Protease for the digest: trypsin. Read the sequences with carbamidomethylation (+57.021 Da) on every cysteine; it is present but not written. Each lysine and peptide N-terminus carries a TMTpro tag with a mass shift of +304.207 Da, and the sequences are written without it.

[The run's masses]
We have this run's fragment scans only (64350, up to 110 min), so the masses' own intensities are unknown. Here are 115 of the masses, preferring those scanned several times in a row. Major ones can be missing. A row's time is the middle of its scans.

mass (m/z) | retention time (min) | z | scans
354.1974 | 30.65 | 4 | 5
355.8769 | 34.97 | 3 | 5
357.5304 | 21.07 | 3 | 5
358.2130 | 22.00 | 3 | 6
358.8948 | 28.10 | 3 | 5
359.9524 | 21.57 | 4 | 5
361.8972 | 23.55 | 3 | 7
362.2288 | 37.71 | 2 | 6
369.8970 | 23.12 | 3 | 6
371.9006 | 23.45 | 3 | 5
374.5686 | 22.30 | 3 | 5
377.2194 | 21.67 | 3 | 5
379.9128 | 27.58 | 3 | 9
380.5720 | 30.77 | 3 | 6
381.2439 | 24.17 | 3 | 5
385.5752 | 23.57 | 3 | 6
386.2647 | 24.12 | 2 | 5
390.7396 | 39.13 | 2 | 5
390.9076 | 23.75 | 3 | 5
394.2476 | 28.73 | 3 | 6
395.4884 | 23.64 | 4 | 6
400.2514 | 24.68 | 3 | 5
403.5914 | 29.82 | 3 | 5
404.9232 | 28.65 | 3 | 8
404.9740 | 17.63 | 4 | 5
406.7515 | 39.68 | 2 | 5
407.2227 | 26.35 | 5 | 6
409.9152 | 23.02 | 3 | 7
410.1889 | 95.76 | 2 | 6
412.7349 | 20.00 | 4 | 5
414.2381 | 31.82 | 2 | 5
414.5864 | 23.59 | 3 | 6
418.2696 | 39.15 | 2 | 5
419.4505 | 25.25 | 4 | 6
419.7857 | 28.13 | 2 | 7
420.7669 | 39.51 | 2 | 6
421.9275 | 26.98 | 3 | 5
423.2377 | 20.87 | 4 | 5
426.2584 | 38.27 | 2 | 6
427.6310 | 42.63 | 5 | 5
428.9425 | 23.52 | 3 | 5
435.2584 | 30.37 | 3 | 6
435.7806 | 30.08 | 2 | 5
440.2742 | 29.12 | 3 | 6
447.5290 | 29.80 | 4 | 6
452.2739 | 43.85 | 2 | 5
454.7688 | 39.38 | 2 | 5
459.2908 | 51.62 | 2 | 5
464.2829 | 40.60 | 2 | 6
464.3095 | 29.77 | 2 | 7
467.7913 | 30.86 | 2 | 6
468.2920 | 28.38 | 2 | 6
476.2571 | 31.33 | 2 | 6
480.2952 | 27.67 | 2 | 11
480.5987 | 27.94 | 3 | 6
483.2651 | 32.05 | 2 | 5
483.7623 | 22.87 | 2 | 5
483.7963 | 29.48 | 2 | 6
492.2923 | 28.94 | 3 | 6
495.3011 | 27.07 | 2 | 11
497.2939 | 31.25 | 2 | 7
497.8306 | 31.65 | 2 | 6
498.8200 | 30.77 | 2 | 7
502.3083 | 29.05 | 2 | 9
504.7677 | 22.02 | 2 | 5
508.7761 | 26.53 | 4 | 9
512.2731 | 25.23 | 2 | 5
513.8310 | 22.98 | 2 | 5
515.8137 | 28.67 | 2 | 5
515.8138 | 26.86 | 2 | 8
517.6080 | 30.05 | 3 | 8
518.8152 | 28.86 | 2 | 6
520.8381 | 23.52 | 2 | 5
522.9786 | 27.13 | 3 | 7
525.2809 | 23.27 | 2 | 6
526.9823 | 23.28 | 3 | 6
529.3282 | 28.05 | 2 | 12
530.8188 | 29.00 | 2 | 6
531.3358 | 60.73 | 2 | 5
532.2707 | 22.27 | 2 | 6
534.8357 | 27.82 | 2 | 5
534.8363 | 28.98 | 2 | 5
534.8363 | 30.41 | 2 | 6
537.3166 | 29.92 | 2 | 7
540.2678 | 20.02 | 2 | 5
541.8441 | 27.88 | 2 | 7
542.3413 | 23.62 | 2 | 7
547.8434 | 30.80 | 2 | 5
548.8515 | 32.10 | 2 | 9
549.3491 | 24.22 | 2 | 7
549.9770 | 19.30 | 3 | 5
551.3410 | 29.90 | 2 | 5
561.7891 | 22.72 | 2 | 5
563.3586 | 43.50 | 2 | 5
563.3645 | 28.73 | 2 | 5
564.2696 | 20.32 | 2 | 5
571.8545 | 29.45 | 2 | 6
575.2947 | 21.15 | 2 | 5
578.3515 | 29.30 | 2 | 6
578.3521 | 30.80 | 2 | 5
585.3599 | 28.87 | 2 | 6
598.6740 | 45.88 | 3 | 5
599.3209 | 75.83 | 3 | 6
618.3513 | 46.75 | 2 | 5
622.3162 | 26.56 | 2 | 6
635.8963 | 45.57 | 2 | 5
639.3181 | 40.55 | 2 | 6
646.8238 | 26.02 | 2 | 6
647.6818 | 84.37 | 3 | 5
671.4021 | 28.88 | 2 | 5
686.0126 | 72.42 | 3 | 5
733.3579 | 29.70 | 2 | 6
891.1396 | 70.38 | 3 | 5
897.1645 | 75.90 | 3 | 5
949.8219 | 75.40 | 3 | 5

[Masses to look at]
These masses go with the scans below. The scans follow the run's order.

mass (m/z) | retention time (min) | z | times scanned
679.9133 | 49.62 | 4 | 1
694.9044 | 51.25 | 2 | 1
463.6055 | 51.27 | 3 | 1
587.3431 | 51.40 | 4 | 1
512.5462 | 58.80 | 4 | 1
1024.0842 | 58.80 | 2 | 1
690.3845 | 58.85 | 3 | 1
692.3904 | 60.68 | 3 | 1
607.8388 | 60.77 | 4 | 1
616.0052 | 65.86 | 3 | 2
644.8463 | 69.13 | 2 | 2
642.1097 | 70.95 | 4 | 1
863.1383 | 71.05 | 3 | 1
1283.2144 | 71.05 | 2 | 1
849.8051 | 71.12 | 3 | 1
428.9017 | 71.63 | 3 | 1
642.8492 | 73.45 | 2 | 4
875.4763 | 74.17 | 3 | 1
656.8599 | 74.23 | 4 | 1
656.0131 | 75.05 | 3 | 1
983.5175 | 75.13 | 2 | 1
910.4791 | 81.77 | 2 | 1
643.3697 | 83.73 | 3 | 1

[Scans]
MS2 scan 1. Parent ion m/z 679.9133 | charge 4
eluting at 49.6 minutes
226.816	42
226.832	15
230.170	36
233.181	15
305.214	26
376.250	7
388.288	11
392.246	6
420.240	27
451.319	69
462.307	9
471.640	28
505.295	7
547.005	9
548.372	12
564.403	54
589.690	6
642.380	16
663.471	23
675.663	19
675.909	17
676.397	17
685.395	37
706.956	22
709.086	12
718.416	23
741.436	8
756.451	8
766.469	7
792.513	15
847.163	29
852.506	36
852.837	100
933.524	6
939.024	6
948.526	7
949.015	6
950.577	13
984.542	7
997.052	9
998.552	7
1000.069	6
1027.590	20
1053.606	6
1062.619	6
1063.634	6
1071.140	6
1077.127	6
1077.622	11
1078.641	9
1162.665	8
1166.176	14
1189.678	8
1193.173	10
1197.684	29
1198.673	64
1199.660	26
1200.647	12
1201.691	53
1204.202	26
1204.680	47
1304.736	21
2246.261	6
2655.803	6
Ranking:
1) DQKKPEQGTEVLK (prob. 99%)
Fragment assignments:
226.816	42 unassigned
226.832	15 unassigned
230.170	36 unassigned
233.181	15 unassigned
305.214	26 cleaved tag
376.250	7 unassigned
388.288	11 unassigned
392.246	6 a1
420.240	27 b1
451.319	69 y1
462.307	9 unassigned
471.640	28 b4(3+)
505.295	7 unassigned
547.005	9 b6(3+)
548.372	12 unassigned
564.403	54 y2
589.690	6 b7(3+)
642.380	16 b9(3+)
663.471	23 y3
675.663	19 parent-NH3(4+)
675.909	17 parent-NH3(4+)+i
676.397	17 unassigned
685.395	37 b10(3+)
706.956	22 b4(2+)
709.086	12 unassigned
718.416	23 b11(3+)
741.436	8 unassigned
756.451	8 unassigned
766.469	7 y12(3+)
792.513	15 y4
847.163	29 unassigned
852.506	36 unassigned
852.837	100 unassigned
933.524	6 unassigned
939.024	6 unassigned
948.526	7 unassigned
949.015	6 unassigned
950.577	13 y6
984.542	7 unassigned
997.052	9 unassigned
998.552	7 unassigned
1000.069	6 unassigned
1027.590	20 b10(2+)
1053.606	6 unassigned
1062.619	6 unassigned
1063.634	6 unassigned
1071.140	6 unassigned
1077.127	6 b11(2+)
1077.622	11 b11(2+)+i
1078.641	9 y7
1162.665	8 unassigned
1166.176	14 unassigned
1189.678	8 y8-H2O
1193.173	10 unassigned
1197.684	29 unassigned
1198.673	64 unassigned
1199.660	26 unassigned
1200.647	12 unassigned
1201.691	53 unassigned
1204.202	26 unassigned
1204.680	47 unassigned
1304.736	21 y9
2246.261	6 unassigned
2655.803	6 unassigned

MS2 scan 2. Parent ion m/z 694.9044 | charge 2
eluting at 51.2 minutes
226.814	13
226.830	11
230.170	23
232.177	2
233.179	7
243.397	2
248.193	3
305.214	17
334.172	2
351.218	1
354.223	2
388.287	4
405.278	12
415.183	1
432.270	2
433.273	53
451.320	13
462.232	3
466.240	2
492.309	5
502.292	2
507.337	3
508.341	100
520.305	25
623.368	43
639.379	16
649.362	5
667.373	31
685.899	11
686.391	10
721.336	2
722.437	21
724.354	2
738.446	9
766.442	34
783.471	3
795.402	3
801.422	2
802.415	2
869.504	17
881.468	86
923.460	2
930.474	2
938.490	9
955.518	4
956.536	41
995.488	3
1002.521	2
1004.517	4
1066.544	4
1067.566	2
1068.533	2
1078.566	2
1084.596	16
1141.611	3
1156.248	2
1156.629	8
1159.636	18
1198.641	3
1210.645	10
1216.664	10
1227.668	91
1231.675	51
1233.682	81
Ranking:
1) QSFVDGK (prob. 99%)
Fragment assignments:
226.814	13 unassigned
226.830	11 unassigned
230.170	23 unassigned
232.177	2 unassigned
233.179	7 unassigned
243.397	2 unassigned
248.193	3 unassigned
305.214	17 cleaved tag
334.172	2 unassigned
351.218	1 unassigned
354.223	2 unassigned
388.287	4 unassigned
405.278	12 a1
415.183	1 unassigned
432.270	2 unassigned
433.273	53 b1
451.320	13 y1
462.232	3 unassigned
466.240	2 unassigned
492.309	5 a2
502.292	2 b2-H2O
507.337	3 unassigned
508.341	100 y2
520.305	25 b2
623.368	43 y3
639.379	16 a3
649.362	5 b3-H2O
667.373	31 b3
685.899	11 parent-H2O(2+)
686.391	10 parent-NH3(2+)
721.336	2 unassigned
722.437	21 y4
724.354	2 unassigned
738.446	9 a4
766.442	34 b4
783.471	3 unassigned
795.402	3 unassigned
801.422	2 unassigned
802.415	2 unassigned
869.504	17 y5
881.468	86 b5
923.460	2 unassigned
930.474	2 unassigned
938.490	9 b6
955.518	4 unassigned
956.536	41 y6
995.488	3 unassigned
1002.521	2 unassigned
1004.517	4 unassigned
1066.544	4 unassigned
1067.566	2 unassigned
1068.533	2 unassigned
1078.566	2 unassigned
1084.596	16 unassigned
1141.611	3 unassigned
1156.248	2 unassigned
1156.629	8 unassigned
1159.636	18 unassigned
1198.641	3 unassigned
1210.645	10 unassigned
1216.664	10 unassigned
1227.668	91 unassigned
1231.675	51 unassigned
1233.682	81 unassigned

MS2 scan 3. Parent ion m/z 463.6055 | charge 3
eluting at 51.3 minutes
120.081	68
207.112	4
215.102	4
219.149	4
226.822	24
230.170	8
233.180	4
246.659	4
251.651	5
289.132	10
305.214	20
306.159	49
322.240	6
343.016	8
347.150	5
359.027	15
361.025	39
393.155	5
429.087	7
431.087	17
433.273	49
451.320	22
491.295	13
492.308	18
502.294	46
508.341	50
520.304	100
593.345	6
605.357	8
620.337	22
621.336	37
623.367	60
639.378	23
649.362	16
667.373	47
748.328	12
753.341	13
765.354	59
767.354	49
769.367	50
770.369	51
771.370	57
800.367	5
The same neutral mass as scan 2, at another charge and at about the same time. The peaks in common include that scan's b1, b2, b3, y1, y2 and y3.
Ranking:
1) QSFVDGK (prob. 98%)
Fragment assignments:
120.081	68 imm F
207.112	4 unassigned
215.102	4 int VD
219.149	4 unassigned
226.822	24 unassigned
230.170	8 unassigned
233.180	4 unassigned
246.659	4 unassigned
251.651	5 unassigned
289.132	10 unassigned
305.214	20 cleaved tag
306.159	49 unassigned
322.240	6 unassigned
343.016	8 unassigned
347.150	5 unassigned
359.027	15 unassigned
361.025	39 unassigned
393.155	5 unassigned
429.087	7 unassigned
431.087	17 unassigned
433.273	49 b1
451.320	22 y1
491.295	13 unassigned
492.308	18 a2
502.294	46 b2-H2O
508.341	50 y2
520.304	100 b2
593.345	6 unassigned
605.357	8 y3-H2O
620.337	22 unassigned
621.336	37 unassigned
623.367	60 y3
639.378	23 a3
649.362	16 b3-H2O
667.373	47 b3
748.328	12 unassigned
753.341	13 unassigned
765.354	59 unassigned
767.354	49 unassigned
769.367	50 unassigned
770.369	51 unassigned
771.370	57 unassigned
800.367	5 unassigned

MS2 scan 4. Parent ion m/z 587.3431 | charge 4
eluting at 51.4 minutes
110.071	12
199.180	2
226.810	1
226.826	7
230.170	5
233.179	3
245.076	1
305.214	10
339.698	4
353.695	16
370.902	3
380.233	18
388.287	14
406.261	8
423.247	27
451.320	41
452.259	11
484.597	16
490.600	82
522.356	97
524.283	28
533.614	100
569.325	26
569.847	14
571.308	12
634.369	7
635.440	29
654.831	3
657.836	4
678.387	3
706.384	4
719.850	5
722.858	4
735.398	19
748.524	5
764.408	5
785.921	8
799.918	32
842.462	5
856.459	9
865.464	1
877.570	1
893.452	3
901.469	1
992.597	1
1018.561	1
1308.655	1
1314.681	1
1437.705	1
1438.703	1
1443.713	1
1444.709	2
Ranking:
1) TYHKESDELIAK (prob. 99%)
Fragment assignments:
110.071	12 imm H
199.180	2 unassigned
226.810	1 unassigned
226.826	7 unassigned
230.170	5 unassigned
233.179	3 unassigned
245.076	1 int DE
305.214	10 cleaved tag
339.698	4 unassigned
353.695	16 b3(2+)
370.902	3 unassigned
380.233	18 b4(3+)
388.287	14 unassigned
406.261	8 b1
423.247	27 b5(3+)
451.320	41 y1
452.259	11 b6(3+)
484.597	16 unassigned
490.600	82 b7(3+)
522.356	97 y2
524.283	28 unassigned
533.614	100 b8(3+)
569.325	26 b2
569.847	14 b4(2+)
571.308	12 b9(3+)
634.369	7 b5(2+)
635.440	29 y3
654.831	3 unassigned
657.836	4 unassigned
678.387	3 a3
706.384	4 b3
719.850	5 unassigned
722.858	4 unassigned
735.398	19 b7(2+)
748.524	5 y4
764.408	5 int KESD
785.921	8 unassigned
799.918	32 b8(2+)
842.462	5 unassigned
856.459	9 b9(2+)
865.464	1 unassigned
877.570	1 y5
893.452	3 unassigned
901.469	1 unassigned
992.597	1 y6
1018.561	1 unassigned
1308.655	1 unassigned
1314.681	1 unassigned
1437.705	1 unassigned
1438.703	1 unassigned
1443.713	1 unassigned
1444.709	2 unassigned

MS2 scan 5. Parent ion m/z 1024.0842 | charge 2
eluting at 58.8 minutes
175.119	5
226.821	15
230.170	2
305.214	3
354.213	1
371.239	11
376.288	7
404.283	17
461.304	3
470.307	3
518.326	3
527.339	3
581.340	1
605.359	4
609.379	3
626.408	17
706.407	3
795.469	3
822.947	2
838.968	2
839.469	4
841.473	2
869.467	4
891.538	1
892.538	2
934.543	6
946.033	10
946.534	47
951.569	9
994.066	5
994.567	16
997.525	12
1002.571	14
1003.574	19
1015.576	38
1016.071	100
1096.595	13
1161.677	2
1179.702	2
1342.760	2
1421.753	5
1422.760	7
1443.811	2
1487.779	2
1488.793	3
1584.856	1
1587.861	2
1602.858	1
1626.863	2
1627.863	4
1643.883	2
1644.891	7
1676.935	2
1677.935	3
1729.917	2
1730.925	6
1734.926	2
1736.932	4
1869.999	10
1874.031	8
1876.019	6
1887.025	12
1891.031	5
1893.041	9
Ranking:
1) VGGSTYQVPVEVRPVR (prob. 99%)
Fragment assignments:
175.119	5 y1
226.821	15 unassigned
230.170	2 unassigned
305.214	3 cleaved tag
354.213	1 y3-NH3
371.239	11 y3
376.288	7 a1
404.283	17 b1
461.304	3 b2
470.307	3 unassigned
518.326	3 b3
527.339	3 y4
581.340	1 y10-NH3(2+)
605.359	4 b4
609.379	3 y5-NH3
626.408	17 y5
706.407	3 b5
795.469	3 unassigned
822.947	2 unassigned
838.968	2 b13(2+)
839.469	4 unassigned
841.473	2 a6
869.467	4 b6
891.538	1 unassigned
892.538	2 unassigned
934.543	6 y8-NH3
946.033	10 unassigned
946.534	47 unassigned
951.569	9 y8
994.066	5 unassigned
994.567	16 unassigned
997.525	12 b7
1002.571	14 unassigned
1003.574	19 unassigned
1015.576	38 parent-NH3(2+)
1016.071	100 unassigned
1096.595	13 b8
1161.677	2 y10-NH3
1179.702	2 unassigned
1342.760	2 unassigned
1421.753	5 b11
1422.760	7 b11+i
1443.811	2 unassigned
1487.779	2 unassigned
1488.793	3 unassigned
1584.856	1 unassigned
1587.861	2 unassigned
1602.858	1 unassigned
1626.863	2 y15-NH3
1627.863	4 y15-NH3+i
1643.883	2 y15
1644.891	7 unassigned
1676.935	2 b13
1677.935	3 b13+i
1729.917	2 unassigned
1730.925	6 unassigned
1734.926	2 unassigned
1736.932	4 unassigned
1869.999	10 unassigned
1874.031	8 unassigned
1876.019	6 unassigned
1887.025	12 unassigned
1891.031	5 unassigned
1893.041	9 unassigned

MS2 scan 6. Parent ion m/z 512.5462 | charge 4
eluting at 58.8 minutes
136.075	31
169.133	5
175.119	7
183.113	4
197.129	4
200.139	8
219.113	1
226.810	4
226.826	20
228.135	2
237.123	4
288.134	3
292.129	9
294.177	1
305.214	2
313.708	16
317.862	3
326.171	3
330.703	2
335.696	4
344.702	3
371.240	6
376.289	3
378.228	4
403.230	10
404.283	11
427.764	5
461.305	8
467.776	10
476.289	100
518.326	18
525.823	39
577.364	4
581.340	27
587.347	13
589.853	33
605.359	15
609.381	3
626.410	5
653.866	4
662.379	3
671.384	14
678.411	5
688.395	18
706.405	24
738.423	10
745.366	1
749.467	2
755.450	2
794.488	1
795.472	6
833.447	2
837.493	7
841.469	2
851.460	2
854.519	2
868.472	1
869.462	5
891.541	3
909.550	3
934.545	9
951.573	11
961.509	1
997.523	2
Same neutral mass as scan 5, in a different charge state and at about the same time. Recurring here: scan 5's b4, b5, b6, b7, y1, y3, y5 and y8.
Ranking:
1) VGGSTYQVPVEVRPVR (prob. 99%)
Fragment assignments:
136.075	31 imm Y
169.133	5 int VP-CO
175.119	7 y1
183.113	4 unassigned
197.129	4 int VP
200.139	8 int QV-CO
219.113	1 unassigned
226.810	4 unassigned
226.826	20 unassigned
228.135	2 int QV
237.123	4 unassigned
288.134	3 unassigned
292.129	9 int YQ
294.177	1 unassigned
305.214	2 cleaved tag
313.708	16 y5(2+)
317.862	3 y8(3+)
326.171	3 int PVE
330.703	2 unassigned
335.696	4 unassigned
344.702	3 unassigned
371.240	6 y3
376.289	3 a1
378.228	4 y6(2+)
403.230	10 unassigned
404.283	11 b1
427.764	5 y7(2+)
461.305	8 b2
467.776	10 y8-NH3(2+)
476.289	100 y8(2+)
518.326	18 b3
525.823	39 y9(2+)
577.364	4 a4
581.340	27 y10-NH3(2+)
587.347	13 b4-H2O
589.853	33 y10(2+)
605.359	15 b4
609.381	3 y5-NH3
626.410	5 y5
653.866	4 unassigned
662.379	3 y11-H2O(2+)
671.384	14 y11(2+)
678.411	5 a5
688.395	18 b5-H2O
706.405	24 b5
738.423	10 y6-NH3
745.366	1 unassigned
749.467	2 unassigned
755.450	2 y6
794.488	1 unassigned
795.472	6 unassigned
833.447	2 unassigned
837.493	7 y7-NH3
841.469	2 a6
851.460	2 b6-H2O
854.519	2 y7
868.472	1 unassigned
869.462	5 b6
891.541	3 unassigned
909.550	3 unassigned
934.545	9 y8-NH3
951.573	11 y8
961.509	1 unassigned
997.523	2 b7

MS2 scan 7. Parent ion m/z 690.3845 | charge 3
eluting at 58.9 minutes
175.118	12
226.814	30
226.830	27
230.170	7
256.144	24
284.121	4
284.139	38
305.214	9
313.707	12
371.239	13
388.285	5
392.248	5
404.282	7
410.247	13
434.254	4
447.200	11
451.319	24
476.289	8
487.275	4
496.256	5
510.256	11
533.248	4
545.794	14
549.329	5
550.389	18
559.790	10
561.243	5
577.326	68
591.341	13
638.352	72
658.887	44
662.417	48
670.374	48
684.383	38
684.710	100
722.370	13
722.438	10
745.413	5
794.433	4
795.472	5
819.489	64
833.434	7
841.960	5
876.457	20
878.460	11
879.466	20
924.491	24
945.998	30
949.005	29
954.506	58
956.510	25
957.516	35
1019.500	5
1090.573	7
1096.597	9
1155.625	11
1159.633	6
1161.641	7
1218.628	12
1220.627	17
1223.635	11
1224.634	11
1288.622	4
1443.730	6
Ranking: no confident match

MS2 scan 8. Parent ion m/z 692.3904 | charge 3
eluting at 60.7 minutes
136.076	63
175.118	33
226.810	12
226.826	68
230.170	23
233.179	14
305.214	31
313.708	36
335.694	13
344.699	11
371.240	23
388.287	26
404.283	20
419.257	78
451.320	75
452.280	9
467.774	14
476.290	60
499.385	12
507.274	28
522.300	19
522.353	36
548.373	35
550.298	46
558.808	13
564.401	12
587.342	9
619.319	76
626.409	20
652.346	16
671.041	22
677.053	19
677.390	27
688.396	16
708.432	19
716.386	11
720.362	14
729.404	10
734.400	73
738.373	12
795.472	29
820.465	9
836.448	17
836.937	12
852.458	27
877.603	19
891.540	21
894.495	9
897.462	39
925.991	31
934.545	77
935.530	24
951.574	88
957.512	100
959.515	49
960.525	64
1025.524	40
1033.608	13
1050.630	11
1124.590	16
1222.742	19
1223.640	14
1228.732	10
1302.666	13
Against scan 6, the neutral mass is about 27.99 Da heavier. Recurring here: that scan's b1, y1, y3, y5, y5(2+), y8 and y8(2+). Shifted by that mass: that scan's b5 to 734.400, b6 to 897.462, b7 to 1025.524.
Ranking:
1) VGGST(+27.99)YQVPVEVRPVR (prob. 70%)
2) VGGS(+27.99)TYQVPVEVRPVR (prob. 20%)
Fragment assignments for the leading candidate:
136.076	63 imm Y
175.118	33 y1
226.810	12 unassigned
226.826	68 unassigned
230.170	23 unassigned
233.179	14 unassigned
305.214	31 cleaved tag
313.708	36 y5(2+)
335.694	13 unassigned
344.699	11 unassigned
371.240	23 y3
388.287	26 unassigned
404.283	20 b1
419.257	78 unassigned
451.320	75 unassigned
452.280	9 unassigned
467.774	14 y8-NH3(2+)
476.290	60 y8(2+)
499.385	12 unassigned
507.274	28 unassigned
522.300	19 unassigned
522.353	36 unassigned
548.373	35 unassigned
550.298	46 unassigned
558.808	13 unassigned
564.401	12 unassigned
587.342	9 b4-H2O
619.319	76 unassigned
626.409	20 y5
652.346	16 unassigned
671.041	22 unassigned
677.053	19 unassigned
677.390	27 unassigned
688.396	16 unassigned
708.432	19 unassigned
716.386	11 b5-H2O
720.362	14 unassigned
729.404	10 unassigned
734.400	73 b5
738.373	12 unassigned
795.472	29 unassigned
820.465	9 unassigned
836.448	17 y15(2+)
836.937	12 unassigned
852.458	27 unassigned
877.603	19 unassigned
891.540	21 unassigned
894.495	9 unassigned
897.462	39 b6
925.991	31 unassigned
934.545	77 y8-NH3
935.530	24 unassigned
951.574	88 y8
957.512	100 unassigned
959.515	49 unassigned
960.525	64 unassigned
1025.524	40 b7
1033.608	13 y9-NH3
1050.630	11 unassigned
1124.590	16 b8
1222.742	19 unassigned
1223.640	14 unassigned
1228.732	10 unassigned
1302.666	13 unassigned

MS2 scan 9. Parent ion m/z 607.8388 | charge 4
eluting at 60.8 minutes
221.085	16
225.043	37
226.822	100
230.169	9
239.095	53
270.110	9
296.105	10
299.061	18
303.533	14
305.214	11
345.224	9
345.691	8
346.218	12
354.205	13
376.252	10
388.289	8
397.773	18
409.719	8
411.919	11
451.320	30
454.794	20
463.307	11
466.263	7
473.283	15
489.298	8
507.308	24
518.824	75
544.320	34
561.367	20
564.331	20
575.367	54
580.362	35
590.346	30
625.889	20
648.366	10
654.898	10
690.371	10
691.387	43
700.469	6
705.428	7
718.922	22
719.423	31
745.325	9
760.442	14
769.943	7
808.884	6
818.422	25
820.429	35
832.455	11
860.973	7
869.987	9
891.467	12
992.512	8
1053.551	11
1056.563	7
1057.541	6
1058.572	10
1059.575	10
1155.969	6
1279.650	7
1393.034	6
Ranking:
1) GKNQLTGETAEFAQVAR (prob. 99%)
Fragment assignments:
221.085	16 unassigned
225.043	37 unassigned
226.822	100 unassigned
230.169	9 unassigned
239.095	53 unassigned
270.110	9 unassigned
296.105	10 unassigned
299.061	18 unassigned
303.533	14 unassigned
305.214	11 cleaved tag
345.224	9 y3
345.691	8 unassigned
346.218	12 unassigned
354.205	13 unassigned
376.252	10 unassigned
388.289	8 unassigned
397.773	18 b2(2+)
409.719	8 unassigned
411.919	11 unassigned
451.320	30 unassigned
454.794	20 b3(2+)
463.307	11 unassigned
466.263	7 unassigned
473.283	15 y4
489.298	8 unassigned
507.308	24 unassigned
518.824	75 b4(2+)
544.320	34 y5
561.367	20 unassigned
564.331	20 unassigned
575.367	54 b5(2+)
580.362	35 unassigned
590.346	30 unassigned
625.889	20 b6(2+)
648.366	10 unassigned
654.898	10 unassigned
690.371	10 unassigned
691.387	43 y6
700.469	6 unassigned
705.428	7 unassigned
718.922	22 b8(2+)
719.423	31 b8(2+)+i
745.325	9 unassigned
760.442	14 b9-H2O(2+)
769.943	7 unassigned
808.884	6 unassigned
818.422	25 unassigned
820.429	35 y7
832.455	11 unassigned
860.973	7 b11-NH3(2+)
869.987	9 unassigned
891.467	12 y8
992.512	8 y9
1053.551	11 unassigned
1056.563	7 unassigned
1057.541	6 unassigned
1058.572	10 unassigned
1059.575	10 unassigned
1155.969	6 unassigned
1279.650	7 unassigned
1393.034	6 unassigned

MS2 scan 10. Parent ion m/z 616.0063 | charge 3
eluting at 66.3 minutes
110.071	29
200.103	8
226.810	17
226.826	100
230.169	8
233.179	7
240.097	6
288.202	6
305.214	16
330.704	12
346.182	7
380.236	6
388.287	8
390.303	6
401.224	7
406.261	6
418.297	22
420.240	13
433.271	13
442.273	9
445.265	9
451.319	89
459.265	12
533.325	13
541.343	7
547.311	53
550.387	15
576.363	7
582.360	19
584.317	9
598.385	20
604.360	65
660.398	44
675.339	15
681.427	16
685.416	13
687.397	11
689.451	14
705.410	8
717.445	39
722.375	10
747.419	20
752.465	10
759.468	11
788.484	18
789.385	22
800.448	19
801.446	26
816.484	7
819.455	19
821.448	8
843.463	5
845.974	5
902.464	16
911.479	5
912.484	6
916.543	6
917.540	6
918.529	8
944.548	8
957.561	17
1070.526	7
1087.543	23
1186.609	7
Ranking:
1) QNLVGQLNSEIGNR (prob. 99%)
Fragment assignments:
110.071	29 unassigned
200.103	8 unassigned
226.810	17 unassigned
226.826	100 unassigned
230.169	8 unassigned
233.179	7 unassigned
240.097	6 unassigned
288.202	6 unassigned
305.214	16 cleaved tag
330.704	12 unassigned
346.182	7 y3
380.236	6 unassigned
388.287	8 unassigned
390.303	6 unassigned
401.224	7 unassigned
406.261	6 unassigned
418.297	22 unassigned
420.240	13 unassigned
433.271	13 b1
442.273	9 unassigned
445.265	9 unassigned
451.319	89 unassigned
459.265	12 y4
533.325	13 unassigned
541.343	7 unassigned
547.311	53 b2
550.387	15 unassigned
576.363	7 unassigned
582.360	19 unassigned
584.317	9 unassigned
598.385	20 unassigned
604.360	65 unassigned
660.398	44 b3
675.339	15 y6
681.427	16 unassigned
685.416	13 unassigned
687.397	11 unassigned
689.451	14 unassigned
705.410	8 unassigned
717.445	39 unassigned
722.375	10 unassigned
747.419	20 unassigned
752.465	10 unassigned
759.468	11 b4
788.484	18 unassigned
789.385	22 y7
800.448	19 unassigned
801.446	26 unassigned
816.484	7 b5
819.455	19 unassigned
821.448	8 unassigned
843.463	5 unassigned
845.974	5 unassigned
902.464	16 y8
911.479	5 unassigned
912.484	6 unassigned
916.543	6 unassigned
917.540	6 unassigned
918.529	8 unassigned
944.548	8 b6
957.561	17 unassigned
1070.526	7 y10-NH3
1087.543	23 y10
1186.609	7 y11

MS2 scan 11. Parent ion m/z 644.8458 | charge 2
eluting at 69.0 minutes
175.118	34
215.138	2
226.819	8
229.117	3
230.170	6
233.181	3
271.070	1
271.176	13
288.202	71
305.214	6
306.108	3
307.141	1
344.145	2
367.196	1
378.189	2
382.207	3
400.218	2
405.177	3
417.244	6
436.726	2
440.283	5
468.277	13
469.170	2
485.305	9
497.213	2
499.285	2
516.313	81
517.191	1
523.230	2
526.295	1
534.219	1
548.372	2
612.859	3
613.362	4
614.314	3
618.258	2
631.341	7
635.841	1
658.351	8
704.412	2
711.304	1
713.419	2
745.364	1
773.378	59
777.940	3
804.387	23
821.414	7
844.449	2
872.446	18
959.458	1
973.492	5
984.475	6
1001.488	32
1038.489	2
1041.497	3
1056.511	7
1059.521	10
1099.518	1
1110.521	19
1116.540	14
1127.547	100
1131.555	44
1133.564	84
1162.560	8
Ranking:
1) YW(+3.99)DVELR (prob. 90%)
Fragment assignments:
175.118	34 y1
215.138	2 unassigned
226.819	8 unassigned
229.117	3 int VE
230.170	6 unassigned
233.181	3 unassigned
271.070	1 unassigned
271.176	13 y2-NH3
288.202	71 y2
305.214	6 cleaved tag
306.108	3 int W(+3.99)D
307.141	1 unassigned
344.145	2 int DVE
367.196	1 unassigned
378.189	2 unassigned
382.207	3 unassigned
400.218	2 y3-NH3
405.177	3 int W(+3.99)DV
417.244	6 y3
436.726	2 unassigned
440.283	5 a1
468.277	13 b1
469.170	2 unassigned
485.305	9 unassigned
497.213	2 unassigned
499.285	2 y4-NH3
516.313	81 y4
517.191	1 unassigned
523.230	2 unassigned
526.295	1 unassigned
534.219	1 int W(+3.99)DVE
548.372	2 unassigned
612.859	3 unassigned
613.362	4 unassigned
614.314	3 y5-NH3
618.258	2 unassigned
631.341	7 y5
635.841	1 parent-H2O(2+)
658.351	8 b2
704.412	2 unassigned
711.304	1 unassigned
713.419	2 unassigned
745.364	1 unassigned
773.378	59 b3
777.940	3 unassigned
804.387	23 y6-NH3
821.414	7 y6
844.449	2 a4
872.446	18 b4
959.458	1 unassigned
973.492	5 a5
984.475	6 unassigned
1001.488	32 b5
1038.489	2 unassigned
1041.497	3 unassigned
1056.511	7 unassigned
1059.521	10 unassigned
1099.518	1 unassigned
1110.521	19 unassigned
1116.540	14 unassigned
1127.547	100 unassigned
1131.555	44 unassigned
1133.564	84 unassigned
1162.560	8 unassigned

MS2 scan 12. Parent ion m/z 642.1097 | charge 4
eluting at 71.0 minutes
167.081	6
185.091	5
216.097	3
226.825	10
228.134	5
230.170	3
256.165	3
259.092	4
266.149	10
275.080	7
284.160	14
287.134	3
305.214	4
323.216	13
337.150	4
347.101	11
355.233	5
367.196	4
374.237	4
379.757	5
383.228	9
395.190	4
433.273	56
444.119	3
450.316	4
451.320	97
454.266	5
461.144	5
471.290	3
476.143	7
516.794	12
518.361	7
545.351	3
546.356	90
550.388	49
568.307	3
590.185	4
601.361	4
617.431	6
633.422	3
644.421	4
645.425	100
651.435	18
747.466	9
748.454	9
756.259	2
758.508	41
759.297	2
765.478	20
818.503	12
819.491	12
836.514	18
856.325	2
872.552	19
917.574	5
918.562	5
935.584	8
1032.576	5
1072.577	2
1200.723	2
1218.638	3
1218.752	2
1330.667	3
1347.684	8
Ranking:
1) QIVLNCGEEPSVVANTVK (prob. 99%)
Fragment assignments:
167.081	6 int PS-H2O
185.091	5 int PS
216.097	3 int NT
226.825	10 unassigned
228.134	5 int LN
230.170	3 unassigned
256.165	3 unassigned
259.092	4 int EE
266.149	10 int PSV-H2O
275.080	7 int NC
284.160	14 int PSV
287.134	3 int ANT
305.214	4 cleaved tag
323.216	13 unassigned
337.150	4 unassigned
347.101	11 int CGE
355.233	5 unassigned
367.196	4 unassigned
374.237	4 y4-H2O(2+)
379.757	5 unassigned
383.228	9 int PSVV
395.190	4 unassigned
433.273	56 b1
444.119	3 unassigned
450.316	4 unassigned
451.320	97 y1
454.266	5 int PSVVA
461.144	5 int NCGE
471.290	3 unassigned
476.143	7 int CGEE
516.794	12 unassigned
518.361	7 a2
545.351	3 unassigned
546.356	90 b2
550.388	49 y2
568.307	3 int PSVVAN
590.185	4 unassigned
601.361	4 y9-NH3(2+)
617.431	6 a3
633.422	3 y3-H2O
644.421	4 unassigned
645.425	100 b3
651.435	18 y3
747.466	9 y4-H2O
748.454	9 y4-NH3
756.259	2 unassigned
758.508	41 b4
759.297	2 unassigned
765.478	20 y4
818.503	12 y5-H2O
819.491	12 y5-NH3
836.514	18 y5
856.325	2 unassigned
872.552	19 b5
917.574	5 y6-H2O
918.562	5 y6-NH3
935.584	8 y6
1032.576	5 b6
1072.577	2 b7-NH3
1200.723	2 y9-H2O
1218.638	3 b8
1218.752	2 unassigned
1330.667	3 b9-NH3
1347.684	8 b9

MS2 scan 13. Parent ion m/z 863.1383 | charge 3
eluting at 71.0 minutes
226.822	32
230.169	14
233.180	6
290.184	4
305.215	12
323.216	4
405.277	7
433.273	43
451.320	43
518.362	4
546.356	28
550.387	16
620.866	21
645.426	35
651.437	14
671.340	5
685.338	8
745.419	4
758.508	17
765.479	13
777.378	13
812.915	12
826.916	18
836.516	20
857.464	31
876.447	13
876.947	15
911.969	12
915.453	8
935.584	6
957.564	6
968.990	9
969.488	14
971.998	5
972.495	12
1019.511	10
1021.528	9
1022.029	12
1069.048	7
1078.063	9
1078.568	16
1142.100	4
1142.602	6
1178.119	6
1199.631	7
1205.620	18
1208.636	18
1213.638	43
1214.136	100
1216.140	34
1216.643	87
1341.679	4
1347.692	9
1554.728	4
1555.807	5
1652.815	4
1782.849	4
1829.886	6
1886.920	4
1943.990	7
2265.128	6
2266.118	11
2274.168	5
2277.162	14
Ranking: no peptide assigned

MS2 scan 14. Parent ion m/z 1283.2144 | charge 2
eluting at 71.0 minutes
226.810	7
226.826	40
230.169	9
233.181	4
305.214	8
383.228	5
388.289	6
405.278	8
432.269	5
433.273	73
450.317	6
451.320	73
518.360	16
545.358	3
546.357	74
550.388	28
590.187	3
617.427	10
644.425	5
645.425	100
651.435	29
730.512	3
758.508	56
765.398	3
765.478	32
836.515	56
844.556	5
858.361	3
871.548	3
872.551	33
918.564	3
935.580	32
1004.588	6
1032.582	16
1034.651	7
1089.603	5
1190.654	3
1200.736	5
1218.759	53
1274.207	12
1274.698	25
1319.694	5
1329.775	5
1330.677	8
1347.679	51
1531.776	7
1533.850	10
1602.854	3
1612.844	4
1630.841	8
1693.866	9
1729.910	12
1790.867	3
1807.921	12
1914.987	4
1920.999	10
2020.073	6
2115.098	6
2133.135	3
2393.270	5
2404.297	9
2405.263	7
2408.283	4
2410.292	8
Same neutral mass as scan 12, in a different charge state and at about the same time. The peaks in common include scan 12's b6, b9, y1, y2, y3, y4, y5 and y6.
Ranking:
1) QIVLNCGEEPSVVANTVK (prob. 99%)
Fragment assignments:
226.810	7 unassigned
226.826	40 unassigned
230.169	9 unassigned
233.181	4 unassigned
305.214	8 cleaved tag
383.228	5 int PSVV
388.289	6 unassigned
405.278	8 a1
432.269	5 unassigned
433.273	73 b1
450.317	6 unassigned
451.320	73 y1
518.360	16 a2
545.358	3 unassigned
546.357	74 b2
550.388	28 y2
590.187	3 unassigned
617.427	10 a3
644.425	5 unassigned
645.425	100 b3
651.435	29 y3
730.512	3 a4
758.508	56 b4
765.398	3 unassigned
765.478	32 y4
836.515	56 y5
844.556	5 a5
858.361	3 unassigned
871.548	3 unassigned
872.551	33 b5
918.564	3 y6-NH3
935.580	32 y6
1004.588	6 a6
1032.582	16 b6
1034.651	7 y7
1089.603	5 b7
1190.654	3 unassigned
1200.736	5 y9-H2O
1218.759	53 unassigned
1274.207	12 parent-H2O(2+)
1274.698	25 parent-NH3(2+)
1319.694	5 a9
1329.775	5 y10-H2O
1330.677	8 unassigned
1347.679	51 b9
1531.776	7 b11
1533.850	10 y12
1602.854	3 a12
1612.844	4 b12-H2O
1630.841	8 b12
1693.866	9 y13
1729.910	12 b13
1790.867	3 unassigned
1807.921	12 y14
1914.987	4 b15
1920.999	10 y15
2020.073	6 y16
2115.098	6 b17
2133.135	3 y17
2393.270	5 unassigned
2404.297	9 unassigned
2405.263	7 unassigned
2408.283	4 unassigned
2410.292	8 unassigned

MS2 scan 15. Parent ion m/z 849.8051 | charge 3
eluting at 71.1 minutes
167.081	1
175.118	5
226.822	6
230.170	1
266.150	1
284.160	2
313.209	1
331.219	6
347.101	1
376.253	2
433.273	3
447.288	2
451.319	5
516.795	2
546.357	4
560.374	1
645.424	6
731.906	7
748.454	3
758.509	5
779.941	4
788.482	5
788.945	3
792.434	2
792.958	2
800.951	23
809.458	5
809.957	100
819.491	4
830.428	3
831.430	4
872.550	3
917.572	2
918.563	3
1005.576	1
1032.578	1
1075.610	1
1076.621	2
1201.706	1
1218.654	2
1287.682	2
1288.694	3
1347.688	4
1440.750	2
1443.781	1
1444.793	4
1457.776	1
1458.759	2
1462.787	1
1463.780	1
Ranking:
1) QIVLNCGEEPS(-18.01)VVANTVK (prob. 25%)
2) QIVLNCGEEPSVVANT(-18.01)VK (prob. 5%)
Fragment assignments for the leading candidate:
167.081	1 unassigned
175.118	5 unassigned
226.822	6 unassigned
230.170	1 unassigned
266.150	1 unassigned
284.160	2 unassigned
313.209	1 unassigned
331.219	6 unassigned
347.101	1 unassigned
376.253	2 unassigned
433.273	3 b1
447.288	2 unassigned
451.319	5 y1
516.795	2 unassigned
546.357	4 b2
560.374	1 unassigned
645.424	6 b3
731.906	7 unassigned
748.454	3 y4-NH3
758.509	5 b4
779.941	4 unassigned
788.482	5 unassigned
788.945	3 unassigned
792.434	2 unassigned
792.958	2 unassigned
800.951	23 unassigned
809.458	5 unassigned
809.957	100 unassigned
819.491	4 y5-NH3
830.428	3 unassigned
831.430	4 unassigned
872.550	3 b5
917.572	2 y6-H2O
918.563	3 y6-NH3
1005.576	1 unassigned
1032.578	1 b6
1075.610	1 unassigned
1076.621	2 unassigned
1201.706	1 unassigned
1218.654	2 b8
1287.682	2 unassigned
1288.694	3 unassigned
1347.688	4 b9
1440.750	2 unassigned
1443.781	1 unassigned
1444.793	4 unassigned
1457.776	1 unassigned
1458.759	2 unassigned
1462.787	1 unassigned
1463.780	1 unassigned

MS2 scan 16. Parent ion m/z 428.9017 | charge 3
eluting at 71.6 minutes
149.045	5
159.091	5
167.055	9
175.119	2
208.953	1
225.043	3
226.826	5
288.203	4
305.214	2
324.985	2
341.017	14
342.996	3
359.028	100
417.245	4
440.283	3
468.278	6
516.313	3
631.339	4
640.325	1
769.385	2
Relative to scan 11, the neutral mass is about 3.99 Da lighter. The peaks in common include scan 11's b1, y1, y2, y3, y4 and y5. Moved by the same mass: that scan's b3 to 769.385.
Ranking:
1) YWDVELR (prob. 99%)
Fragment assignments:
149.045	5 unassigned
159.091	5 imm W
167.055	9 unassigned
175.119	2 y1
208.953	1 unassigned
225.043	3 unassigned
226.826	5 unassigned
288.203	4 y2
305.214	2 cleaved tag
324.985	2 unassigned
341.017	14 unassigned
342.996	3 unassigned
359.028	100 unassigned
417.245	4 y3
440.283	3 a1
468.278	6 b1
516.313	3 y4
631.339	4 y5
640.325	1 unassigned
769.385	2 b3

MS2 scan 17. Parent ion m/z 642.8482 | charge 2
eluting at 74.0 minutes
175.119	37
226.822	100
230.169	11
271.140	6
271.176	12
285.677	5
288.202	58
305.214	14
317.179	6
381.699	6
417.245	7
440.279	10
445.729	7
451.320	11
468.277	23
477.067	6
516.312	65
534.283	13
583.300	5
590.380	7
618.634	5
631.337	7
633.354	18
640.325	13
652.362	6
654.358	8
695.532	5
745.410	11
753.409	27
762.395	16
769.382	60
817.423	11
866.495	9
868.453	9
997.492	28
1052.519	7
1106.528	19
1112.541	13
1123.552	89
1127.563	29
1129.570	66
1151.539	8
Same neutral mass as scan 16, at another charge, but 2 min later. Recurring here: scan 16's b1, b3, y1, y2, y3, y4 and y5.
Ranking:
1) YWDVELR (prob. 99%)
Fragment assignments:
175.119	37 y1
226.822	100 unassigned
230.169	11 unassigned
271.140	6 unassigned
271.176	12 y2-NH3
285.677	5 unassigned
288.202	58 y2
305.214	14 cleaved tag
317.179	6 unassigned
381.699	6 unassigned
417.245	7 y3
440.279	10 a1
445.729	7 unassigned
451.320	11 unassigned
468.277	23 b1
477.067	6 unassigned
516.312	65 y4
534.283	13 unassigned
583.300	5 unassigned
590.380	7 unassigned
618.634	5 unassigned
631.337	7 y5
633.354	18 unassigned
640.325	13 unassigned
652.362	6 unassigned
654.358	8 b2
695.532	5 unassigned
745.410	11 unassigned
753.409	27 unassigned
762.395	16 unassigned
769.382	60 b3
817.423	11 y6
866.495	9 unassigned
868.453	9 b4
997.492	28 b5
1052.519	7 unassigned
1106.528	19 unassigned
1112.541	13 unassigned
1123.552	89 unassigned
1127.563	29 unassigned
1129.570	66 unassigned
1151.539	8 unassigned

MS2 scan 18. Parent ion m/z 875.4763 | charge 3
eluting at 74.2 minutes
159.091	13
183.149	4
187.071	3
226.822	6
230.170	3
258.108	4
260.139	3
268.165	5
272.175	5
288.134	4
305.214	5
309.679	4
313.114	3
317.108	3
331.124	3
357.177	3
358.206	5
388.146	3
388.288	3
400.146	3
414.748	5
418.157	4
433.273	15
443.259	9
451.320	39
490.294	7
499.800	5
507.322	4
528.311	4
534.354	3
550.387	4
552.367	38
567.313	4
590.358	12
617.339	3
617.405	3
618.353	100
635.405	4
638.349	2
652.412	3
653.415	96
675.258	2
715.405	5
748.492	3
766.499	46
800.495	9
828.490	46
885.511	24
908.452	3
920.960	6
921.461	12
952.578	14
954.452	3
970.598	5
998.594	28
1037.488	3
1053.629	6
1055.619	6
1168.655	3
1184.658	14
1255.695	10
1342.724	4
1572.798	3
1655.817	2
Ranking:
1) QGQPIGLGEASNDTWITTK (prob. 99%)
Fragment assignments:
159.091	13 imm W
183.149	4 unassigned
187.071	3 int GE
226.822	6 unassigned
230.170	3 unassigned
258.108	4 int GEA
260.139	3 int TW-CO
268.165	5 int PIG
272.175	5 unassigned
288.134	4 int TW
305.214	5 cleaved tag
309.679	4 unassigned
313.114	3 int NDT-H2O
317.108	3 int SND
331.124	3 int NDT
357.177	3 int GLGE
358.206	5 unassigned
388.146	3 int ASND
388.288	3 unassigned
400.146	3 unassigned
414.748	5 unassigned
418.157	4 int SNDT
433.273	15 b1
443.259	9 unassigned
451.320	39 y1
490.294	7 b2
499.800	5 unassigned
507.322	4 unassigned
528.311	4 unassigned
534.354	3 y2-H2O
550.387	4 unassigned
552.367	38 y2
567.313	4 int PIGLGE
590.358	12 a3
617.339	3 unassigned
617.405	3 unassigned
618.353	100 b3
635.405	4 y3-H2O
638.349	2 unassigned
652.412	3 unassigned
653.415	96 y3
675.258	2 unassigned
715.405	5 b4
748.492	3 y4-H2O
766.499	46 y4
800.495	9 a5
828.490	46 b5
885.511	24 b6
908.452	3 unassigned
920.960	6 unassigned
921.461	12 unassigned
952.578	14 y5
954.452	3 unassigned
970.598	5 a7
998.594	28 b7
1037.488	3 unassigned
1053.629	6 y6
1055.619	6 b8
1168.655	3 y7
1184.658	14 b9
1255.695	10 b10
1342.724	4 b11
1572.798	3 unassigned
1655.817	2 b14-NH3

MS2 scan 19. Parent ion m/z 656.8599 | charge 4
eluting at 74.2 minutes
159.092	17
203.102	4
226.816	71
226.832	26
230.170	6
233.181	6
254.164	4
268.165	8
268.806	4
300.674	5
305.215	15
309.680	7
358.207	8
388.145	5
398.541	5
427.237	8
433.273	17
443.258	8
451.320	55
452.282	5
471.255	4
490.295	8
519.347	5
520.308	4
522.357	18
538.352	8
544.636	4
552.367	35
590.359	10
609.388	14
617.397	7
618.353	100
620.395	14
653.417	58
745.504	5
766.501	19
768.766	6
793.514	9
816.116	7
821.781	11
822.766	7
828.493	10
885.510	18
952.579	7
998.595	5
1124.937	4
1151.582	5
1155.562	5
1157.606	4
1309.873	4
The same neutral mass as scan 18, in a different charge state and at about the same time. Recurring here: scan 18's b5, b6, b7, y1, y2, y3, y4 and y5.
Ranking:
1) QGQPIGLGEASNDTWITTK (prob. 99%)
Fragment assignments:
159.092	17 imm W
203.102	4 int TT
226.816	71 unassigned
226.832	26 unassigned
230.170	6 unassigned
233.181	6 unassigned
254.164	4 unassigned
268.165	8 int PIG
268.806	4 unassigned
300.674	5 unassigned
305.215	15 cleaved tag
309.680	7 unassigned
358.207	8 unassigned
388.145	5 int ASND
398.541	5 unassigned
427.237	8 unassigned
433.273	17 b1
443.258	8 unassigned
451.320	55 y1
452.282	5 unassigned
471.255	4 unassigned
490.295	8 b2
519.347	5 unassigned
520.308	4 unassigned
522.357	18 unassigned
538.352	8 unassigned
544.636	4 unassigned
552.367	35 y2
590.359	10 a3
609.388	14 unassigned
617.397	7 unassigned
618.353	100 b3
620.395	14 unassigned
653.417	58 y3
745.504	5 unassigned
766.501	19 y4
768.766	6 unassigned
793.514	9 unassigned
816.116	7 unassigned
821.781	11 unassigned
822.766	7 unassigned
828.493	10 b5
885.510	18 b6
952.579	7 y5
998.595	5 b7
1124.937	4 unassigned
1151.582	5 unassigned
1155.562	5 unassigned
1157.606	4 unassigned
1309.873	4 unassigned

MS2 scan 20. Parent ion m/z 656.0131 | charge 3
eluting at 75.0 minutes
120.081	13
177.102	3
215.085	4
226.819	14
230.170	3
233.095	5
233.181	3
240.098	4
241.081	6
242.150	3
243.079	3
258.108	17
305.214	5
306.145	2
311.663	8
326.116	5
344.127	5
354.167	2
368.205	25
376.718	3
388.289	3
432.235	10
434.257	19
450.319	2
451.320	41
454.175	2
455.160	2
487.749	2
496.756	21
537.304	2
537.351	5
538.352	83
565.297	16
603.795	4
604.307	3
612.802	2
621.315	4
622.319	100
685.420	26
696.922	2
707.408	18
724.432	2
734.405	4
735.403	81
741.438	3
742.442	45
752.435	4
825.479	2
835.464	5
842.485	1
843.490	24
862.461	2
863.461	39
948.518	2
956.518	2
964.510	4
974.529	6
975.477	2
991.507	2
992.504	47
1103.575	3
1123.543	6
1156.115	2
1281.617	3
Ranking:
1) EMGLQEMTGFSK (prob. 99%)
Fragment assignments:
120.081	13 imm F
177.102	3 unassigned
215.085	4 int MT-H2O
226.819	14 unassigned
230.170	3 unassigned
233.095	5 int MT
233.181	3 unassigned
240.098	4 int QE-H2O
241.081	6 unassigned
242.150	3 int LQ
243.079	3 unassigned
258.108	17 int QE
305.214	5 cleaved tag
306.145	2 int TGF
311.663	8 unassigned
326.116	5 unassigned
344.127	5 unassigned
354.167	2 unassigned
368.205	25 unassigned
376.718	3 unassigned
388.289	3 unassigned
432.235	10 unassigned
434.257	19 b1
450.319	2 unassigned
451.320	41 y1
454.175	2 unassigned
455.160	2 unassigned
487.749	2 unassigned
496.756	21 unassigned
537.304	2 a2
537.351	5 unassigned
538.352	83 y2
565.297	16 b2
603.795	4 unassigned
604.307	3 b3-H2O
612.802	2 unassigned
621.315	4 unassigned
622.319	100 b3
685.420	26 y3
696.922	2 unassigned
707.408	18 a4
724.432	2 y4-H2O
734.405	4 unassigned
735.403	81 b4
741.438	3 unassigned
742.442	45 y4
752.435	4 unassigned
825.479	2 y5-H2O
835.464	5 a5
842.485	1 unassigned
843.490	24 y5
862.461	2 unassigned
863.461	39 b5
948.518	2 unassigned
956.518	2 y6-H2O
964.510	4 a6
974.529	6 y6
975.477	2 b6-NH3
991.507	2 unassigned
992.504	47 b6
1103.575	3 y7
1123.543	6 b7
1156.115	2 unassigned
1281.617	3 b9

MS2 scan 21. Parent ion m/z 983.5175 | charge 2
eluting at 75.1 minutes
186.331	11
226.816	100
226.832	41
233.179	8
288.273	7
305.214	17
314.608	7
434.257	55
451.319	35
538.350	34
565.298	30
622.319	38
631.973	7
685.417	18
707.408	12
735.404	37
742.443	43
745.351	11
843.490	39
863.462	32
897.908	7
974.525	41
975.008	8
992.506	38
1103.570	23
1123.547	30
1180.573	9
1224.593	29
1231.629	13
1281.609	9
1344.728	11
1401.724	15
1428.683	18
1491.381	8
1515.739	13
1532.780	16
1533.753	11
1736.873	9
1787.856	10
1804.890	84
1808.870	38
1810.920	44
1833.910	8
Same neutral mass as scan 20, at another charge and at about the same time. The peaks in common include scan 20's b9, y1, y2, y3, y4, y5, y6 and y7.
Ranking:
1) EMGLQEMTGFSK (prob. 99%)
Fragment assignments:
186.331	11 unassigned
226.816	100 unassigned
226.832	41 unassigned
233.179	8 unassigned
288.273	7 unassigned
305.214	17 cleaved tag
314.608	7 unassigned
434.257	55 b1
451.319	35 y1
538.350	34 y2
565.298	30 b2
622.319	38 b3
631.973	7 unassigned
685.417	18 y3
707.408	12 a4
735.404	37 b4
742.443	43 y4
745.351	11 unassigned
843.490	39 y5
863.462	32 b5
897.908	7 unassigned
974.525	41 y6
975.008	8 parent-NH3(2+)
992.506	38 b6
1103.570	23 y7
1123.547	30 b7
1180.573	9 unassigned
1224.593	29 b8
1231.629	13 y8
1281.609	9 b9
1344.728	11 y9
1401.724	15 unassigned
1428.683	18 b10
1491.381	8 unassigned
1515.739	13 unassigned
1532.780	16 y11
1533.753	11 unassigned
1736.873	9 unassigned
1787.856	10 unassigned
1804.890	84 unassigned
1808.870	38 unassigned
1810.920	44 unassigned
1833.910	8 unassigned

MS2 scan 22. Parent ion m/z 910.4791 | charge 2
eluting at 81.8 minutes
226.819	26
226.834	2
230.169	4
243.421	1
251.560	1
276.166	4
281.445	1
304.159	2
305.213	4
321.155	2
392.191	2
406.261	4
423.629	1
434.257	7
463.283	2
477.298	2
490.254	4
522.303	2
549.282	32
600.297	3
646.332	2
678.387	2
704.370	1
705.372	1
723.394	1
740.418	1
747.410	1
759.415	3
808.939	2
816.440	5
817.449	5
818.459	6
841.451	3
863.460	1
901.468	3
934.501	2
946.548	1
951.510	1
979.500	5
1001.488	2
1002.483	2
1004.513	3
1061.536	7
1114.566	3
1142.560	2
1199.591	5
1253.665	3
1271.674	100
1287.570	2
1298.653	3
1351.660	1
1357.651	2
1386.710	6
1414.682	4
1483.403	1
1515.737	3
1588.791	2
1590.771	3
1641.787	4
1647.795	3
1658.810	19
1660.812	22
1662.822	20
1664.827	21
Ranking:
1) EDPLGYYGVLAYR (prob. 99%)
Fragment assignments:
226.819	26 unassigned
226.834	2 unassigned
230.169	4 unassigned
243.421	1 unassigned
251.560	1 unassigned
276.166	4 unassigned
281.445	1 unassigned
304.159	2 unassigned
305.213	4 cleaved tag
321.155	2 y2-NH3
392.191	2 y3-NH3
406.261	4 a1
423.629	1 unassigned
434.257	7 b1
463.283	2 unassigned
477.298	2 unassigned
490.254	4 unassigned
522.303	2 y4
549.282	32 b2
600.297	3 unassigned
646.332	2 b3
678.387	2 y6
704.370	1 unassigned
705.372	1 unassigned
723.394	1 unassigned
740.418	1 unassigned
747.410	1 unassigned
759.415	3 b4
808.939	2 unassigned
816.440	5 b5
817.449	5 unassigned
818.459	6 unassigned
841.451	3 y7
863.460	1 unassigned
901.468	3 parent-H2O(2+)
934.501	2 unassigned
946.548	1 unassigned
951.510	1 a6
979.500	5 b6
1001.488	2 unassigned
1002.483	2 unassigned
1004.513	3 y8
1061.536	7 y9
1114.566	3 a7
1142.560	2 b7
1199.591	5 b8
1253.665	3 unassigned
1271.674	100 y11
1287.570	2 unassigned
1298.653	3 b9
1351.660	1 unassigned
1357.651	2 unassigned
1386.710	6 y12
1414.682	4 unassigned
1483.403	1 unassigned
1515.737	3 unassigned
1588.791	2 unassigned
1590.771	3 unassigned
1641.787	4 unassigned
1647.795	3 unassigned
1658.810	19 unassigned
1660.812	22 unassigned
1662.822	20 unassigned
1664.827	21 unassigned

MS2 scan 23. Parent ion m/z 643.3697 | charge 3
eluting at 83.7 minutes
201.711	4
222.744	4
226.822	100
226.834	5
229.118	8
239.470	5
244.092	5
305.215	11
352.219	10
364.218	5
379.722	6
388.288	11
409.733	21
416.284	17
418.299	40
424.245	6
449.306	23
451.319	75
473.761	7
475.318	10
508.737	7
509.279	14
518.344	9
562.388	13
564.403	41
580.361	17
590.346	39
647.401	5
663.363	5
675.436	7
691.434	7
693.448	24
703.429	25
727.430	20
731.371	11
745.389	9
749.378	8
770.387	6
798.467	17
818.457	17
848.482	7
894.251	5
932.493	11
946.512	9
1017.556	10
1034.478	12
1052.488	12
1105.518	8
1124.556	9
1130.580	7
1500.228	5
Ranking:
1) GLDLDQALAFEK (prob. 99%)
Fragment assignments:
201.711	4 unassigned
222.744	4 unassigned
226.822	100 unassigned
226.834	5 unassigned
229.118	8 unassigned
239.470	5 unassigned
244.092	5 unassigned
305.215	11 cleaved tag
352.219	10 unassigned
364.218	5 y3(2+)
379.722	6 unassigned
388.288	11 unassigned
409.733	21 unassigned
416.284	17 unassigned
418.299	40 unassigned
424.245	6 unassigned
449.306	23 unassigned
451.319	75 y1
473.761	7 unassigned
475.318	10 b2
508.737	7 unassigned
509.279	14 unassigned
518.344	9 unassigned
562.388	13 unassigned
564.403	41 unassigned
580.361	17 y2
590.346	39 b3
647.401	5 unassigned
663.363	5 unassigned
675.436	7 a4
691.434	7 unassigned
693.448	24 unassigned
703.429	25 b4
727.430	20 y3
731.371	11 unassigned
745.389	9 unassigned
749.378	8 unassigned
770.387	6 unassigned
798.467	17 y4
818.457	17 b5
848.482	7 unassigned
894.251	5 unassigned
932.493	11 unassigned
946.512	9 b6
1017.556	10 b7
1034.478	12 unassigned
1052.488	12 unassigned
1105.518	8 unassigned
1124.556	9 unassigned
1130.580	7 unassigned
1500.228	5 unassigned

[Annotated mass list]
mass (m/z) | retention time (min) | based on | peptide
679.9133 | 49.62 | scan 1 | DQKKPEQGTEVLK
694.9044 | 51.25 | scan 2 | QSFVDGK
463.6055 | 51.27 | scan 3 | QSFVDGK
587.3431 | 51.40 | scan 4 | TYHKESDELIAK
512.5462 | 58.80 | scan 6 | VGGSTYQVPVEVRPVR
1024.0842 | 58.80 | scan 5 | VGGSTYQVPVEVRPVR
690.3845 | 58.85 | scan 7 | not assigned
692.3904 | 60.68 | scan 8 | VGGST(+27.99)YQVPVEVRPVR (site uncertain)
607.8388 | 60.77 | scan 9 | GKNQLTGETAEFAQVAR
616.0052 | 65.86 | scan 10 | QNLVGQLNSEIGNR
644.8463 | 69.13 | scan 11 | YW(+3.99)DVELR
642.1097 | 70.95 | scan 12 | QIVLNCGEEPSVVANTVK
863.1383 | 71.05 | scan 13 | not assigned
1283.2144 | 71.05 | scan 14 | QIVLNCGEEPSVVANTVK
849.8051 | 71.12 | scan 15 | QIVLNCGEEPS(-18.01)VVANTVK (only a guess)
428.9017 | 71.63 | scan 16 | YWDVELR
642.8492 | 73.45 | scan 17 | YWDVELR
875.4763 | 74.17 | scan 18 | QGQPIGLGEASNDTWITTK
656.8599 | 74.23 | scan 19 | QGQPIGLGEASNDTWITTK
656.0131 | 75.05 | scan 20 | EMGLQEMTGFSK
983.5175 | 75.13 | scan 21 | EMGLQEMTGFSK
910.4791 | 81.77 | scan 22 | EDPLGYYGVLAYR
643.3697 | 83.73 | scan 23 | GLDLDQALAFEK